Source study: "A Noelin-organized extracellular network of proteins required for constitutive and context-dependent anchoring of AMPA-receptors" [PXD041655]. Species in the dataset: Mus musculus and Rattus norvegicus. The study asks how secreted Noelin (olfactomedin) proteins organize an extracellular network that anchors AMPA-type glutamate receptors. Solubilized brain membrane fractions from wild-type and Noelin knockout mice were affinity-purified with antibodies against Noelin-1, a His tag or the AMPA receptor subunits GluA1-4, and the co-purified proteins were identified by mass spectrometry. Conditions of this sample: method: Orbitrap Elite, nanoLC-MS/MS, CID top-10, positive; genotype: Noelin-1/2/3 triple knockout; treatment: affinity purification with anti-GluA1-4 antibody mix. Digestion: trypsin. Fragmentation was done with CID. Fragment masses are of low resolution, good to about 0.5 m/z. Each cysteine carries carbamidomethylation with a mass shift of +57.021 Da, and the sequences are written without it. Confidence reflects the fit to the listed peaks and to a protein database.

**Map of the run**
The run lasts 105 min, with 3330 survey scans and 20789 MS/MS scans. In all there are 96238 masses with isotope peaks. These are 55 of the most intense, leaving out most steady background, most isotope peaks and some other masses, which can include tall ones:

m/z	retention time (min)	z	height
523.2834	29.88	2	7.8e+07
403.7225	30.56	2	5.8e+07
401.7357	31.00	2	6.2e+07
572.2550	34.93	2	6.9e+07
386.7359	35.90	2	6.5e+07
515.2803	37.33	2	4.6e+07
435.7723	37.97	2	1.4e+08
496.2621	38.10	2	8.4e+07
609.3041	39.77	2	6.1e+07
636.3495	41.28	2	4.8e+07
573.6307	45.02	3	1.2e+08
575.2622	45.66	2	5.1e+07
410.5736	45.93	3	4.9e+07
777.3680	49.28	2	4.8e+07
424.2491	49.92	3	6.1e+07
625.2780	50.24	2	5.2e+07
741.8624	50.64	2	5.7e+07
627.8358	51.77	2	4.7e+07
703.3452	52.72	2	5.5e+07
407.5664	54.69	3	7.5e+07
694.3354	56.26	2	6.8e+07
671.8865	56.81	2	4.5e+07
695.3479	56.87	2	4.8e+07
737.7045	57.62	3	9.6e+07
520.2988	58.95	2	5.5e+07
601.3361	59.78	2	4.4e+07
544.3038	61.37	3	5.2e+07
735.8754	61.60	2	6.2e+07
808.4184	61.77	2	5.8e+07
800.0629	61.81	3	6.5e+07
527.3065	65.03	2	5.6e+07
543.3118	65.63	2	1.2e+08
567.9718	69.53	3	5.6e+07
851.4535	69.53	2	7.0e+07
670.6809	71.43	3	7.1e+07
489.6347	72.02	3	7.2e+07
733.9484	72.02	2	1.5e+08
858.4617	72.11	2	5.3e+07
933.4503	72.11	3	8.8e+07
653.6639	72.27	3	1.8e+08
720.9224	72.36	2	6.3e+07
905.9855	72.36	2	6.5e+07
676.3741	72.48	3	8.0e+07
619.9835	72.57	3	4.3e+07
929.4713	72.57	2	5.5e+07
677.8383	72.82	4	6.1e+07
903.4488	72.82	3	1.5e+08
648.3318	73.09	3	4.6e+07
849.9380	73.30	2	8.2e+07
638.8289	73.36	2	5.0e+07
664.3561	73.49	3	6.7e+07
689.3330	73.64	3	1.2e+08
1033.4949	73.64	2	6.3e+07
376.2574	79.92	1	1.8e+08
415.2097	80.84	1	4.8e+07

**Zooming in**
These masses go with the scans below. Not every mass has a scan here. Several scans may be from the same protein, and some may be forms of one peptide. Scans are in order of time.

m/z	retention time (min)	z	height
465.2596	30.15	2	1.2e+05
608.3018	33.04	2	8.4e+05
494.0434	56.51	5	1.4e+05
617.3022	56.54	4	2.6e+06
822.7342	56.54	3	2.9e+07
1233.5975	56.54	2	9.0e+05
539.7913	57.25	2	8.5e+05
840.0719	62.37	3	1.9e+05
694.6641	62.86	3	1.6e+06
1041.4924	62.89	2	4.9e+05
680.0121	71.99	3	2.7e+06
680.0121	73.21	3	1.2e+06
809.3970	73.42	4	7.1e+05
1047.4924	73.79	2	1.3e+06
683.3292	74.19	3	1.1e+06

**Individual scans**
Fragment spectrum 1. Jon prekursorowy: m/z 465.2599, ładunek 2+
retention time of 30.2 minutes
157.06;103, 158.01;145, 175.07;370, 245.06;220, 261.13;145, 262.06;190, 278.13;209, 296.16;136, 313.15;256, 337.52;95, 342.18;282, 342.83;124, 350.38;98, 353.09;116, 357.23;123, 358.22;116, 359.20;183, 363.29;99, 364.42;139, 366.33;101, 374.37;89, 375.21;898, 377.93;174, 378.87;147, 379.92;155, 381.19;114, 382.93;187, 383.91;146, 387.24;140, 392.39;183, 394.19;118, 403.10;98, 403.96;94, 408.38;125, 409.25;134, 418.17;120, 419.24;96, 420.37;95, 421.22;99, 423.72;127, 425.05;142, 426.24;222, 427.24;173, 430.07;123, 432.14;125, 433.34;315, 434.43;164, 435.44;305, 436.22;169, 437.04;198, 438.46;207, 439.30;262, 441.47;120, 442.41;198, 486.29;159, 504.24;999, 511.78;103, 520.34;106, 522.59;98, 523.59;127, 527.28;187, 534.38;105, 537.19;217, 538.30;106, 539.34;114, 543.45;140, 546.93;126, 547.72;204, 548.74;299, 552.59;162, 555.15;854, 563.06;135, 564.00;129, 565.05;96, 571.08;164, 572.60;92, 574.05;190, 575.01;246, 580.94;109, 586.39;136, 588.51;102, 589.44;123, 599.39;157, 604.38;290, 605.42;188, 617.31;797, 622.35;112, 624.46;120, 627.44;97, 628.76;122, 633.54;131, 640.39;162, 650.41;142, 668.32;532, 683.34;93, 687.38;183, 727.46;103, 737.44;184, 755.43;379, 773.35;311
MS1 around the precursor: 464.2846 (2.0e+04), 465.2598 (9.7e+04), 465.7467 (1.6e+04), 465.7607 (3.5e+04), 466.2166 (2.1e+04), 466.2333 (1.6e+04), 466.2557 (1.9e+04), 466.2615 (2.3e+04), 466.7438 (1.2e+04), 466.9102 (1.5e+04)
Marked peaks: y1 (175.07), y2 (262.06), y3 (375.21), y4 (504.24), y5 (617.31), y6 (773.35), b1 (157.06), b2 (313.15), b3 (426.24), b4 (555.15), b5 (668.32), b6 (755.43), y3-H2O (357.23), b4-H2O (537.19)
Interpretation: (+27.99)-QRIEISR (very likely, 90%)

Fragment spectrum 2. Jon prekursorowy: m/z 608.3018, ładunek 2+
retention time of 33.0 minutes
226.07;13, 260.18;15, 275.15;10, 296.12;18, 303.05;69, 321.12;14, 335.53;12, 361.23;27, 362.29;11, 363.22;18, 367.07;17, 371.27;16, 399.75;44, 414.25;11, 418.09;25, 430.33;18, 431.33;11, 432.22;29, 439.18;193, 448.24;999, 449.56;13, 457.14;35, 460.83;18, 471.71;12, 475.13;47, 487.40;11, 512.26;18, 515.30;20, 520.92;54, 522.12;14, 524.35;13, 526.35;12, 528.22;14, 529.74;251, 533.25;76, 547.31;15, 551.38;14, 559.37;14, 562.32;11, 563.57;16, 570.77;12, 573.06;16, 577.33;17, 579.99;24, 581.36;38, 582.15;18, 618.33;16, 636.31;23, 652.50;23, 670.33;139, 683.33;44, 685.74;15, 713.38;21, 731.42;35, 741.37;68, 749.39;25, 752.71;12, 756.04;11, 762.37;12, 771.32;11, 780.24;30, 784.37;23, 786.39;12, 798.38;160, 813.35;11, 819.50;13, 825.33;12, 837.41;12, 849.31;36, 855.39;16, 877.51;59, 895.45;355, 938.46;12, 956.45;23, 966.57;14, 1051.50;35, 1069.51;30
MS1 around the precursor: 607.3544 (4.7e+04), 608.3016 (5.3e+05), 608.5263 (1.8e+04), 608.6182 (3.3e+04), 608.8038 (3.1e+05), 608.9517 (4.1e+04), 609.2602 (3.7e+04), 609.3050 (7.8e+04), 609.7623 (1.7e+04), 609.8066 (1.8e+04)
Marked peaks: y3 (361.23), y4 (432.22), y5 (533.25), y6 (670.33), y7 (741.37), y8 (798.38), y8++ (399.75), y9 (895.45), y9++ (448.24), y10++ (529.74), b3 (418.09), b4 (475.13), b6 (683.33), b7 (784.37), b9 (956.45), b10 (1069.51), y9-H2O (877.51), y9-H2O++ (439.18), b2-H2O (303.05), b4-H2O (457.14), b10-H2O (1051.50)
Interpretation: (+27.99)-EYPGAHTATIK (very likely, 90%)

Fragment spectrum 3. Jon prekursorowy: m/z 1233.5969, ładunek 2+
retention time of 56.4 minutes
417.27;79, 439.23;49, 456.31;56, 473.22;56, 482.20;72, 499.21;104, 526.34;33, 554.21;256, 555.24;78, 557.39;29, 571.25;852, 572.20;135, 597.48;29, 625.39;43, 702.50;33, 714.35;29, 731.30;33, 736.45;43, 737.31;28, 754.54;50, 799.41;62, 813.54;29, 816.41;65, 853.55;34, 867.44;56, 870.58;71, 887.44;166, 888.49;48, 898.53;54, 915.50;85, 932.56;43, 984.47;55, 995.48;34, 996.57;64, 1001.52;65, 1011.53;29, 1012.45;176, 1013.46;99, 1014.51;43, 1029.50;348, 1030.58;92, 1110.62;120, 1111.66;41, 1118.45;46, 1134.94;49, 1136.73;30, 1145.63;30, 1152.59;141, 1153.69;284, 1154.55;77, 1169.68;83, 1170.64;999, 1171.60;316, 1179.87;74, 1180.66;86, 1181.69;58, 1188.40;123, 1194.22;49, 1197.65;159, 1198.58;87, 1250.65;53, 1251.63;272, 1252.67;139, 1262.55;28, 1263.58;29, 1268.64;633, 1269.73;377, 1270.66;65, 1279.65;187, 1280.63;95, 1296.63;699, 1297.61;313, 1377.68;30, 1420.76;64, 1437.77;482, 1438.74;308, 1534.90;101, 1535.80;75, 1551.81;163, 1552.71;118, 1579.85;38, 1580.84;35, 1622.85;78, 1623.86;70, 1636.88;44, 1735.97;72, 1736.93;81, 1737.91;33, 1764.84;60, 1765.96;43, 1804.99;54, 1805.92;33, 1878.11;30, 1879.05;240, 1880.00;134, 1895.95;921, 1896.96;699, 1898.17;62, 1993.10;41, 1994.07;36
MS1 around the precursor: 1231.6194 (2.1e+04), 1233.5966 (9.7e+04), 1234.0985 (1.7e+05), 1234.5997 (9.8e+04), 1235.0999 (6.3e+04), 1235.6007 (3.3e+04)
Marked peaks: y3 (417.27), y6 (702.50), y8 (887.44), y10 (1170.64), y13 (1437.77), y14 (1551.81), y15 (1622.85), y16 (1735.97), y17 (1895.95), b5 (456.31), b6 (571.25), b7 (731.30), b9 (915.50), b10 (1029.50), b12 (1197.65), b13 (1296.63), b15 (1579.85), b16 (1636.88), b17 (1764.84), y10-H2O (1152.59), y11-H2O (1251.63), y13-NH3 (1420.76), b5-NH3 (439.23), b6-NH3 (554.21), b7-NH3 (714.35), b9-NH3 (898.53), b10-H2O (1011.53), b10-NH3 (1012.45), b12-NH3 (1180.66), b13-NH3 (1279.65), b18-NH3 (1804.99), a8 (816.41), a10 (1001.52), a13 (1268.64), b6-NH3 isotope (555.24), b6 isotope (572.20), y8 isotope (888.49), b10-NH3 isotope (1013.46), b10 isotope (1030.58), y10 isotope (1171.60), b12-NH3 isotope (1181.69), b12 isotope (1198.58), b13-NH3 isotope (1280.63), b13 isotope (1297.61), y13 isotope (1438.74), y14 isotope (1552.71), b15 isotope (1580.84), y15 isotope (1623.86), y16 isotope (1736.93), b17 isotope (1765.96), b18-NH3 isotope (1805.92), y17 isotope (1896.96)
Interpretation: RGNAGDCLANPAVPWGQGVEIER (near certain, 99%)

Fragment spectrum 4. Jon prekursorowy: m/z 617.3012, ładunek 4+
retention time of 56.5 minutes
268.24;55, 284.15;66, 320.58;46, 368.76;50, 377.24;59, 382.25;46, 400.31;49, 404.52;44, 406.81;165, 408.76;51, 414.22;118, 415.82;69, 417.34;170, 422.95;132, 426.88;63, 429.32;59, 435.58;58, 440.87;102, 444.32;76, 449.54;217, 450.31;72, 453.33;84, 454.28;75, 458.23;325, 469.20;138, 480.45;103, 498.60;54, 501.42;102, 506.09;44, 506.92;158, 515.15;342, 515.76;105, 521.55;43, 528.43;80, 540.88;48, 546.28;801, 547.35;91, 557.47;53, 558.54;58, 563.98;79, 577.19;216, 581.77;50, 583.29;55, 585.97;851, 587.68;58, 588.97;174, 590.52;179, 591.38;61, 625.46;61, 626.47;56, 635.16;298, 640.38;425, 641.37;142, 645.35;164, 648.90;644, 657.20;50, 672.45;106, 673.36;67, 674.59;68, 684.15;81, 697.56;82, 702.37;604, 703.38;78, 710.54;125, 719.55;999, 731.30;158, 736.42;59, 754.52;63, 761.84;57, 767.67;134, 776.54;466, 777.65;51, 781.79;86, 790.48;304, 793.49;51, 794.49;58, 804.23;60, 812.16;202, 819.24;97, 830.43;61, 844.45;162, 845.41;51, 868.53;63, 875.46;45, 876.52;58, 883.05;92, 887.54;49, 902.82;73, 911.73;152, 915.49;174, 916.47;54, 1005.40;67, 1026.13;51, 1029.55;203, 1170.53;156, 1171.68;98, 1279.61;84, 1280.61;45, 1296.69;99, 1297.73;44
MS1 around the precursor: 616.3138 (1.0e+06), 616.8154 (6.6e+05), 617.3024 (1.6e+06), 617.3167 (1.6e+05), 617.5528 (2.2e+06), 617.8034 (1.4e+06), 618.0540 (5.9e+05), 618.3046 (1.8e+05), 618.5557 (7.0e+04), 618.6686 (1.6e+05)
Same neutral mass as scan 3, at another charge and at about the same time. Recurring here: scan 3's b7, b9, b10, b13, y3, y6, y8 and y10.
Marked peaks: y3 (417.34), y4 (546.28), y5 (645.35), y6 (702.37), y7 (830.43), y8 (887.54), y10 (1170.53), y10++ (585.97), y11++ (635.16), y13++ (719.55), y14++ (776.54), y15++ (812.16), y16++ (868.53), b7 (731.30), b8 (844.45), b8++ (422.95), b9 (915.49), b9++ (458.23), b10 (1029.55), b10++ (515.15), b11++ (563.98), b13 (1296.69), b13++ (648.90), b14++ (697.56), b15++ (790.48), b16++ (819.24), b17++ (883.05), b18++ (911.73), y13-H2O++ (710.54), b4-NH3 (382.25), b12-H2O++ (590.52), y4 isotope (547.35), y6 isotope (703.38), b8 isotope (845.41), b9 isotope (916.47), y10 isotope (1171.68), b13 isotope (1297.73)
Interpretation: RGNAGDCLANPAVPWGQGVEIER (near certain, 99%)

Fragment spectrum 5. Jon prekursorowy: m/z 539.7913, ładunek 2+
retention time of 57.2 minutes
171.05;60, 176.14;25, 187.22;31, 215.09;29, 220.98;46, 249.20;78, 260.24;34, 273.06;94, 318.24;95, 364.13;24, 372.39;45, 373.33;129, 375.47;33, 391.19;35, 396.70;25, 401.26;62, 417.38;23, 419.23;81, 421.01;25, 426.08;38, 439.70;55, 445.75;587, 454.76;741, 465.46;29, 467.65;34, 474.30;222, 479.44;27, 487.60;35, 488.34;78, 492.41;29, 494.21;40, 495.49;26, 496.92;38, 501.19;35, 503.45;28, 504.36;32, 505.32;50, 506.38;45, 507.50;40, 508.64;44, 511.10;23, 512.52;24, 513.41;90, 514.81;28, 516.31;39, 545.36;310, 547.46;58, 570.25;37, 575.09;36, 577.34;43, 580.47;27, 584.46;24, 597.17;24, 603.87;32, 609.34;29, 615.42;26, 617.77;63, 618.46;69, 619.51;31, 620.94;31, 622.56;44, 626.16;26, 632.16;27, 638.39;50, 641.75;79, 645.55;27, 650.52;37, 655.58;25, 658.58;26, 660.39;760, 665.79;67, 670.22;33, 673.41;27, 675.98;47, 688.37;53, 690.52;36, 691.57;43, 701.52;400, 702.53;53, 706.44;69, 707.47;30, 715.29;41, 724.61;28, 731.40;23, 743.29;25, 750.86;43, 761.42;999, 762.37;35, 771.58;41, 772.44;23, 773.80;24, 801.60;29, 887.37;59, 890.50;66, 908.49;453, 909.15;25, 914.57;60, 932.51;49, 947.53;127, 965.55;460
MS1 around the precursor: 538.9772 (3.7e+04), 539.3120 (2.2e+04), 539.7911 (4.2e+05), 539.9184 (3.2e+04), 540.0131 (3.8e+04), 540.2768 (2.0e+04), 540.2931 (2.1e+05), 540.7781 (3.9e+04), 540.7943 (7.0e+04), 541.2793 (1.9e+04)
Marked peaks: y2 (260.24), y3 (373.33), y4 (488.34), y5 (545.36), y5++ (273.06), y6 (660.39), y7 (761.42), y8 (908.49), y8++ (454.76), y9 (965.55), b2 (171.05), b3 (318.24), b4 (419.23), b9 (932.51), y8-H2O (890.50), y8-H2O++ (445.75), y9-H2O (947.53), y9-H2O++ (474.30), b4-H2O (401.26), b5-H2O (516.31), b7-H2O (688.37), b9-H2O (914.57), y7 isotope (762.37)
Interpretation: LGFTDGDLLK (near certain, 99%)

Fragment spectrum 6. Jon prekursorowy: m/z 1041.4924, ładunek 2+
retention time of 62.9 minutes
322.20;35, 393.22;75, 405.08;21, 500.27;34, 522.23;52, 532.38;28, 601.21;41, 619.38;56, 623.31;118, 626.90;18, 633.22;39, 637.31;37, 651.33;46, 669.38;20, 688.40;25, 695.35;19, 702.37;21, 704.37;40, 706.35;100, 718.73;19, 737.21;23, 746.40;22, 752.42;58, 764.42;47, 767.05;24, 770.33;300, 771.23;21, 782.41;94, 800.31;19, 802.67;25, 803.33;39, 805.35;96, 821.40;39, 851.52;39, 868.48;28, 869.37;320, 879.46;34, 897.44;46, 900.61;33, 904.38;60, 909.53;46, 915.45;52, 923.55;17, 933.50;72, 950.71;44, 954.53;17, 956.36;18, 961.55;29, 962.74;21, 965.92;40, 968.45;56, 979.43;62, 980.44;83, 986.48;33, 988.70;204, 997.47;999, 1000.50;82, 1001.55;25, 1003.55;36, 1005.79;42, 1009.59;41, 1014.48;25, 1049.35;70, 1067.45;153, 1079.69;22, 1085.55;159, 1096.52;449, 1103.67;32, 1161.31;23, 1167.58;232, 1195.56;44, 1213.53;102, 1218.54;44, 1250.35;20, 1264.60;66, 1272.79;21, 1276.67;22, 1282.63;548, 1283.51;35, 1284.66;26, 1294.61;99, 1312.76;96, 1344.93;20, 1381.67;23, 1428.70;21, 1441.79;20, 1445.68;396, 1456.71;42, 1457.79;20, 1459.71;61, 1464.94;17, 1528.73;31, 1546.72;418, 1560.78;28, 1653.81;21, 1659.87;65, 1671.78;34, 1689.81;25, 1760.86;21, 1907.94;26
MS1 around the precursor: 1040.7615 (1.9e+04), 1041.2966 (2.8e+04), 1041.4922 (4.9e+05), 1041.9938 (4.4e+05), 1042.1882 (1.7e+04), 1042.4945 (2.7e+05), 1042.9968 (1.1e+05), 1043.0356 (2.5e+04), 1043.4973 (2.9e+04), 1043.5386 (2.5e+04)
Marked peaks: y2 (322.20), y3 (393.22), y4 (522.23), y5 (623.31), y6 (770.33), y7 (869.37), y8 (997.47), y9 (1096.52), y10 (1167.58), y11 (1282.63), y12 (1445.68), y13 (1546.72), y14 (1659.87), y16++ (909.53), b6 (637.31), b7 (800.31), b8 (915.45), b9 (986.48), b10 (1085.55), b11 (1213.53), b12 (1312.76), b13 (1459.71), b14 (1560.78), b15 (1689.81), b16 (1760.86), b17 (1907.94), y6-H2O (752.42), y8-H2O (979.43), y8-NH3 (980.44), y11-H2O (1264.60), y12-NH3 (1428.70), y13-H2O (1528.73), b4-H2O (405.08), b6-H2O (619.38), b7-H2O (782.41), b8-H2O (897.44), b9-H2O (968.45), b10-H2O (1067.45), b11-H2O (1195.56), b12-H2O (1294.61), b15-H2O (1671.78), y6 isotope (771.23), y11 isotope (1283.51)
Interpretation: YTSALTYDAVQVM(+15.99)TEAFR (near certain, 99%)

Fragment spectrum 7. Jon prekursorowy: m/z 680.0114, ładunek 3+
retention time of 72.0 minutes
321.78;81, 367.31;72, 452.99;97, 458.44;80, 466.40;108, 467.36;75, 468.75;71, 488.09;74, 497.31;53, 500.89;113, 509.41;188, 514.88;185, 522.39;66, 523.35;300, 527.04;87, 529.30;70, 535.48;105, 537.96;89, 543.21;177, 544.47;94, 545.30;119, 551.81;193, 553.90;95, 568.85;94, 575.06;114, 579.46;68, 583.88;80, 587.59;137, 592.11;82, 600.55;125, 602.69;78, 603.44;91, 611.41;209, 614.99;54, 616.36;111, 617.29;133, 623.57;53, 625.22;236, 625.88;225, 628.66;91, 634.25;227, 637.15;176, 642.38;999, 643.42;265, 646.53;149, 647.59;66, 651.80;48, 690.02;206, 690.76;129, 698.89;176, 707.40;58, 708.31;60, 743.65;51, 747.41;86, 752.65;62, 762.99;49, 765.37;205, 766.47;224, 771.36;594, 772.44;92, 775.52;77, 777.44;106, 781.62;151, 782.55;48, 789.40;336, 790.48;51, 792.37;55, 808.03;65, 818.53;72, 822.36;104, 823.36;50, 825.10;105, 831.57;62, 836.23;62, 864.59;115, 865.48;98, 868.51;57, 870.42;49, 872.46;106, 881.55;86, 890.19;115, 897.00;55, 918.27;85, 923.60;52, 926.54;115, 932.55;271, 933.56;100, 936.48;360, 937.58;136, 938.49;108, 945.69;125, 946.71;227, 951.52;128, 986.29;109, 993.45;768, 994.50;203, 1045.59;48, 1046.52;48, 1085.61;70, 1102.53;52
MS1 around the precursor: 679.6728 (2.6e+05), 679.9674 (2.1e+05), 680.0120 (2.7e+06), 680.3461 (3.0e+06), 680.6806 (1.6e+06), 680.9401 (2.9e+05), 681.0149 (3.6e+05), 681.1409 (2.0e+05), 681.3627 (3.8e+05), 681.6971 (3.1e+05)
Marked peaks: y5 (545.30), y7 (789.40), y8 (936.48), y8++ (468.75), y9 (993.45), y9++ (497.31), y10++ (553.90), y12++ (646.53), b5 (634.25), b6 (747.41), b7 (818.53), b8 (932.55), b9 (1045.59), b9++ (523.35), b10 (1102.53), b10++ (551.81), b12++ (690.02), b16++ (890.19), b17++ (946.71), y6-H2O (642.38), y7-H2O (771.36), b11-H2O++ or b5-H2O (616.36), y6-H2O isotope (643.42), y7-H2O isotope (772.44), y7 isotope (790.48), b8 isotope (933.56), y8 isotope (937.58), y9 isotope (994.50)
Interpretation: GYHYIIANLGFT(+27.99)DGDLLK (very likely, 90%)

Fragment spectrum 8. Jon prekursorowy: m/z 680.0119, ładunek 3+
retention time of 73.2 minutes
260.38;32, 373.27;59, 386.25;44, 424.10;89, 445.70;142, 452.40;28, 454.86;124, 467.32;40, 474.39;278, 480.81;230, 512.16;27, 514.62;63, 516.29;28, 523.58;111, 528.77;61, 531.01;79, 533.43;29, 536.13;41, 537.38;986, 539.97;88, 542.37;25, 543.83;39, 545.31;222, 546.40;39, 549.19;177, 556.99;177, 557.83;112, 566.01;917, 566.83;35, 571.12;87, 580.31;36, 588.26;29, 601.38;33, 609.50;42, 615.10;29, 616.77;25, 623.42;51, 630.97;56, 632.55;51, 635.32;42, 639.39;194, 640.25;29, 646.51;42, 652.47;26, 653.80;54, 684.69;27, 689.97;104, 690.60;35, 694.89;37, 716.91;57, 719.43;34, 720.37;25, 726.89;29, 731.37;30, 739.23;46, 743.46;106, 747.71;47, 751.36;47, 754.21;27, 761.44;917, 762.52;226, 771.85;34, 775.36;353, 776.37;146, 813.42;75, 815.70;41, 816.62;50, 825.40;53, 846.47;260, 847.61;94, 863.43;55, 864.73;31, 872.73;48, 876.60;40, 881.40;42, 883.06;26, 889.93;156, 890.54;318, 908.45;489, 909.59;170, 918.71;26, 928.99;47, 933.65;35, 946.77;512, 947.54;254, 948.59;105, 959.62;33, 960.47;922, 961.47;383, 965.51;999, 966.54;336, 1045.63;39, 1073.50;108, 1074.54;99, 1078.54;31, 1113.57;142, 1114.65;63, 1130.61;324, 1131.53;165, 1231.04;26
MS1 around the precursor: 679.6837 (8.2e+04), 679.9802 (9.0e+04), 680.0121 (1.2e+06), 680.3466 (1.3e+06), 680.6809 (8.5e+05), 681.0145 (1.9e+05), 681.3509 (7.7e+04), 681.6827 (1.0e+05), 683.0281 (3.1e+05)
Same precursor as scan 7. A modification may sit on another residue here, which would move the fragments between the two sites. Recurring here: that scan's b12++, b16++, b17++ and y5.
Marked peaks: y3 (373.27), y5 (545.31), y7 (761.44), y8 (908.45), y8++ (454.86), y9 (965.51), y10 (1078.54), y10++ (539.97), b3 (386.25), b4 (549.19), b6 (775.36), b7 (846.47), b8 (960.47), b8++ (480.81), b9 (1073.50), b9++ (537.38), b10 (1130.61), b10++ (566.01), b11++ (639.39), b12++ (689.97), b16++ (889.93), b17++ (946.77), y7-H2O (743.46), y9-H2O++ (474.39), b10-NH3 (1113.57), b10-H2O++ (556.99), y5 isotope (546.40), y7 isotope (762.52), b6 isotope (776.37), b7 isotope (847.61), y8 isotope (909.59), b8 isotope (961.47), y9 isotope (966.54), b10-NH3 isotope (1114.65), b10 isotope (1131.53)
Interpretation: (+27.99)-GYHYIIANLGFTDGDLLK (likely, 80%)

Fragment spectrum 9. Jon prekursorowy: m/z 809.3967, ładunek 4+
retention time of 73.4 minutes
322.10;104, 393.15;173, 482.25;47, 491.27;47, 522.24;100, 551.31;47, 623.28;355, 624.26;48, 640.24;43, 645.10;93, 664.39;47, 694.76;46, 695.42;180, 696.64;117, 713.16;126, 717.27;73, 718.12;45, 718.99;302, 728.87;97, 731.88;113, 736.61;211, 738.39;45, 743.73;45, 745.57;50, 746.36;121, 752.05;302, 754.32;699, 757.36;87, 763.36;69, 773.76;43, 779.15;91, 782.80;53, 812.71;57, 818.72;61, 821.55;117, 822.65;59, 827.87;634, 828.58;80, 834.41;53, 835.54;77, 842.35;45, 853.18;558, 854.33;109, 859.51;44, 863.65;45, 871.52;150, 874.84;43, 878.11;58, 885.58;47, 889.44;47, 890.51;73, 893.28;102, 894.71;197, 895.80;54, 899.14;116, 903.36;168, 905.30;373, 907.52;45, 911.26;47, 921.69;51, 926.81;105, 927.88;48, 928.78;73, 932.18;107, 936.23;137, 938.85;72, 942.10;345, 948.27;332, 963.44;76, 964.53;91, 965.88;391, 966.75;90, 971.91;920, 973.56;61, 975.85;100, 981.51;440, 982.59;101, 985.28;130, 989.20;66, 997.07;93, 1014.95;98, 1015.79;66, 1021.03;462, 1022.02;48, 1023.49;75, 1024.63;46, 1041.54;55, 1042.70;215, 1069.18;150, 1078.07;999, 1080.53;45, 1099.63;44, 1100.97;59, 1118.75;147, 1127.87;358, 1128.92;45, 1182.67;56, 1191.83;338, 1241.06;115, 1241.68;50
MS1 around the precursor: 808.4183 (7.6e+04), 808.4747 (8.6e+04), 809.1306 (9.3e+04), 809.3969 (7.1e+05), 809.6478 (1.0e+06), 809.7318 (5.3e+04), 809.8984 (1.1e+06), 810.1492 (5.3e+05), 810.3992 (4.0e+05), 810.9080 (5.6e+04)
Compared with scan 6, this peptide measures about 1152.59 Da heavier. Recurring here: that scan's y2, y3, y4 and y5.
Marked peaks: y2 (322.10), y3 (393.15), y4 (522.24), y5 (623.28), y6 (754.32), y8 (981.51), y9 (1080.53), b10 (1041.54), b17++ (903.36), b18++ (985.28), b19++ (1042.70), b19+++ (695.42), b20++ (1078.07), b20+++ (718.99), b21++ (1127.87), b22++ (1191.83), b23++ (1241.06), b23+++ (827.87), b24+++ (871.52), b25+++ (905.30), b26+++ (948.27), b27+++ (971.91), b28+++ (1021.03), y8-H2O (963.44), y8-NH3 (964.53), b7-H2O (738.39), b10-H2O (1023.49), b20-H2O++ (1069.18), b21-H2O++ (1118.75), b21+++ or b14-H2O++ (752.05), b16++ or y7 (853.18), y5 isotope (624.26), y8 isotope (982.59), b10-H2O isotope (1024.63)
Interpretation: EYPGAHTATIKYTSALTYDAVQVMTEAFR (near certain, 99%)

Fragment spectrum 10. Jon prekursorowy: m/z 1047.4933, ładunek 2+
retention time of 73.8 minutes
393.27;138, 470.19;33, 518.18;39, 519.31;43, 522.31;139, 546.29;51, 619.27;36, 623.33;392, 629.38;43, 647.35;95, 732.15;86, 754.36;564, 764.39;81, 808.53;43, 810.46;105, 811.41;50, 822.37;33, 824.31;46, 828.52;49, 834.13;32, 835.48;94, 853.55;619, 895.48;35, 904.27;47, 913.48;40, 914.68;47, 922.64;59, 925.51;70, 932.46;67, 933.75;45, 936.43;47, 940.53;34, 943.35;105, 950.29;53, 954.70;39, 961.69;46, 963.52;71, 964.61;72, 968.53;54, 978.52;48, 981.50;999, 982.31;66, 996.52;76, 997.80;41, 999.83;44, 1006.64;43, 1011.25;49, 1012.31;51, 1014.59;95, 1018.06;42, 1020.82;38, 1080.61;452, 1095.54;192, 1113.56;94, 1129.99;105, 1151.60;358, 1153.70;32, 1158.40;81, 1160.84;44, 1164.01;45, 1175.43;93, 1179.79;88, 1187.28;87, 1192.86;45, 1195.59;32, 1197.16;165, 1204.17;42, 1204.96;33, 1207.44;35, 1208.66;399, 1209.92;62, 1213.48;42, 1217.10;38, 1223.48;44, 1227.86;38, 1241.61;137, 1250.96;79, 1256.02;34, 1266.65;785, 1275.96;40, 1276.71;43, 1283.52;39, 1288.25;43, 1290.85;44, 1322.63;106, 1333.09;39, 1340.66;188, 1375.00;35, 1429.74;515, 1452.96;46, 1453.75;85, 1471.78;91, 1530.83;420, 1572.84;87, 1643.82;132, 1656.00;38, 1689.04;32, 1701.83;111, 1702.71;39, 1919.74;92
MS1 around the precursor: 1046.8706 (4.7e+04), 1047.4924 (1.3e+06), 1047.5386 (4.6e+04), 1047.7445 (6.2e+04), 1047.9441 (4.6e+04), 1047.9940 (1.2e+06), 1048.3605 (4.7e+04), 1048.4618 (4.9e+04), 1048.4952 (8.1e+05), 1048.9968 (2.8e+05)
Marked peaks: y3 (393.27), y4 (522.31), y5 (623.33), y6 (754.36), y7 (853.55), y8 (981.50), y9 (1080.61), y10 (1151.60), y11 (1266.65), y12 (1429.74), y13 (1530.83), y14 (1643.82), b7 (828.52), b8 (943.35), b9 (1014.59), b10 (1113.56), b11 (1241.61), b12 (1340.66), b13 (1471.78), b14 (1572.84), b15 (1701.83), y7-H2O (835.48), y8-H2O (963.52), b5-H2O (546.29), b6-H2O (647.35), b7-H2O (810.46), b8-H2O (925.51), b9-H2O (996.52), b10-H2O (1095.54), b12-H2O (1322.63), b13-H2O (1453.75), y8 isotope (982.31), b15 isotope (1702.71)
Interpretation: YTS(+27.99)ALTYDAVQVMTEAFR (toss-up, 50%); YT(+27.99)SALTYDAVQVMTEAFR (long shot, 25%); (+27.99)-YTSALTYDAVQVMTEAFR (long shot, 10%)
Same sequence; the site is what is uncertain.

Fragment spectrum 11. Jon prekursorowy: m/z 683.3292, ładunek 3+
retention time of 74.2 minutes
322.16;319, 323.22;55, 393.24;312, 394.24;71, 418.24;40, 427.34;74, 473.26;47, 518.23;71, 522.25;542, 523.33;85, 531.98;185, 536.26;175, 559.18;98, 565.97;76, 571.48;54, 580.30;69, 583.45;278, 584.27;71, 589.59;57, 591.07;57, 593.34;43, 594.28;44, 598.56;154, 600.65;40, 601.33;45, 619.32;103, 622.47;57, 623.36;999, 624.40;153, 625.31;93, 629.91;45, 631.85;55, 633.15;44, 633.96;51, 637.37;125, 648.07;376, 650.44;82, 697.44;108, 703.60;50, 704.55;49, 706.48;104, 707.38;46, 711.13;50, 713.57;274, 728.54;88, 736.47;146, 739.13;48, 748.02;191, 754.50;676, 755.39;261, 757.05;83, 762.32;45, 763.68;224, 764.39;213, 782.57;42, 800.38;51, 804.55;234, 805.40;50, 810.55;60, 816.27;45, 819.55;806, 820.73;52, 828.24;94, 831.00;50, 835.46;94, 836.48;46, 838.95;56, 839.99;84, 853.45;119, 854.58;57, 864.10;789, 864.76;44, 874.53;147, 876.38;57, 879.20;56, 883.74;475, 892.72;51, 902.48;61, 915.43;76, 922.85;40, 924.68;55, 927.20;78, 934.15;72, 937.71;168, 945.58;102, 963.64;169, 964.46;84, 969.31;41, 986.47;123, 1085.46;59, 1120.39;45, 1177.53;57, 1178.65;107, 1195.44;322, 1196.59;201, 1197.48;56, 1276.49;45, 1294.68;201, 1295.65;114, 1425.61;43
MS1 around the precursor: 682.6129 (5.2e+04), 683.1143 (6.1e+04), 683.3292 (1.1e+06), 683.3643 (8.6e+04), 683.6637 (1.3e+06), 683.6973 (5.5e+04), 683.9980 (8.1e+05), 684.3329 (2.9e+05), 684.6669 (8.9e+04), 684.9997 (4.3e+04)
Marked peaks: no ion series assigned
Interpretation: not identified

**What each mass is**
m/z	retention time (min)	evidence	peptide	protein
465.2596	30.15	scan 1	(+27.99)-QRIEISR	Gria2
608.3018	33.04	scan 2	(+27.99)-EYPGAHTATIK	Gria2
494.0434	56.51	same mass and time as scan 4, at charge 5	RGNAGDCLANPAVPWGQGVEIER	Gria2
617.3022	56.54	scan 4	RGNAGDCLANPAVPWGQGVEIER	Gria2
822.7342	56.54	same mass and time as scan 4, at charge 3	RGNAGDCLANPAVPWGQGVEIER	Gria2
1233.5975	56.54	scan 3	RGNAGDCLANPAVPWGQGVEIER	Gria2
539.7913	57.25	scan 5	LGFTDGDLLK	Gria2
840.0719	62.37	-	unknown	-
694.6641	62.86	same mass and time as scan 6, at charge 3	YTSALTYDAVQVM(+15.99)TEAFR	Gria2
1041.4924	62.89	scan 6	YTSALTYDAVQVM(+15.99)TEAFR	Gria2
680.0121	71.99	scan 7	GYHYIIANLGFT(+27.99)DGDLLK	Gria2
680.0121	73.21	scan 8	(+27.99)-GYHYIIANLGFTDGDLLK (uncertain)	Gria2, if the peptide is right
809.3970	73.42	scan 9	EYPGAHTATIKYTSALTYDAVQVMTEAFR	Gria2
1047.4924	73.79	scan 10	YTS(+27.99)ALTYDAVQVMTEAFR (site uncertain)	Gria2
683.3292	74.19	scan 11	unknown	-

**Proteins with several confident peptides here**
- Scans 1, 2, 3, 4, 5, 6, 7, 9 and 10: 7 peptides of Glutamate receptor 2 (Gria2, P23819). These scans cover residues 232-249, 284-312 and 317-346 of its 883 residues. Scan 8 may belong here too.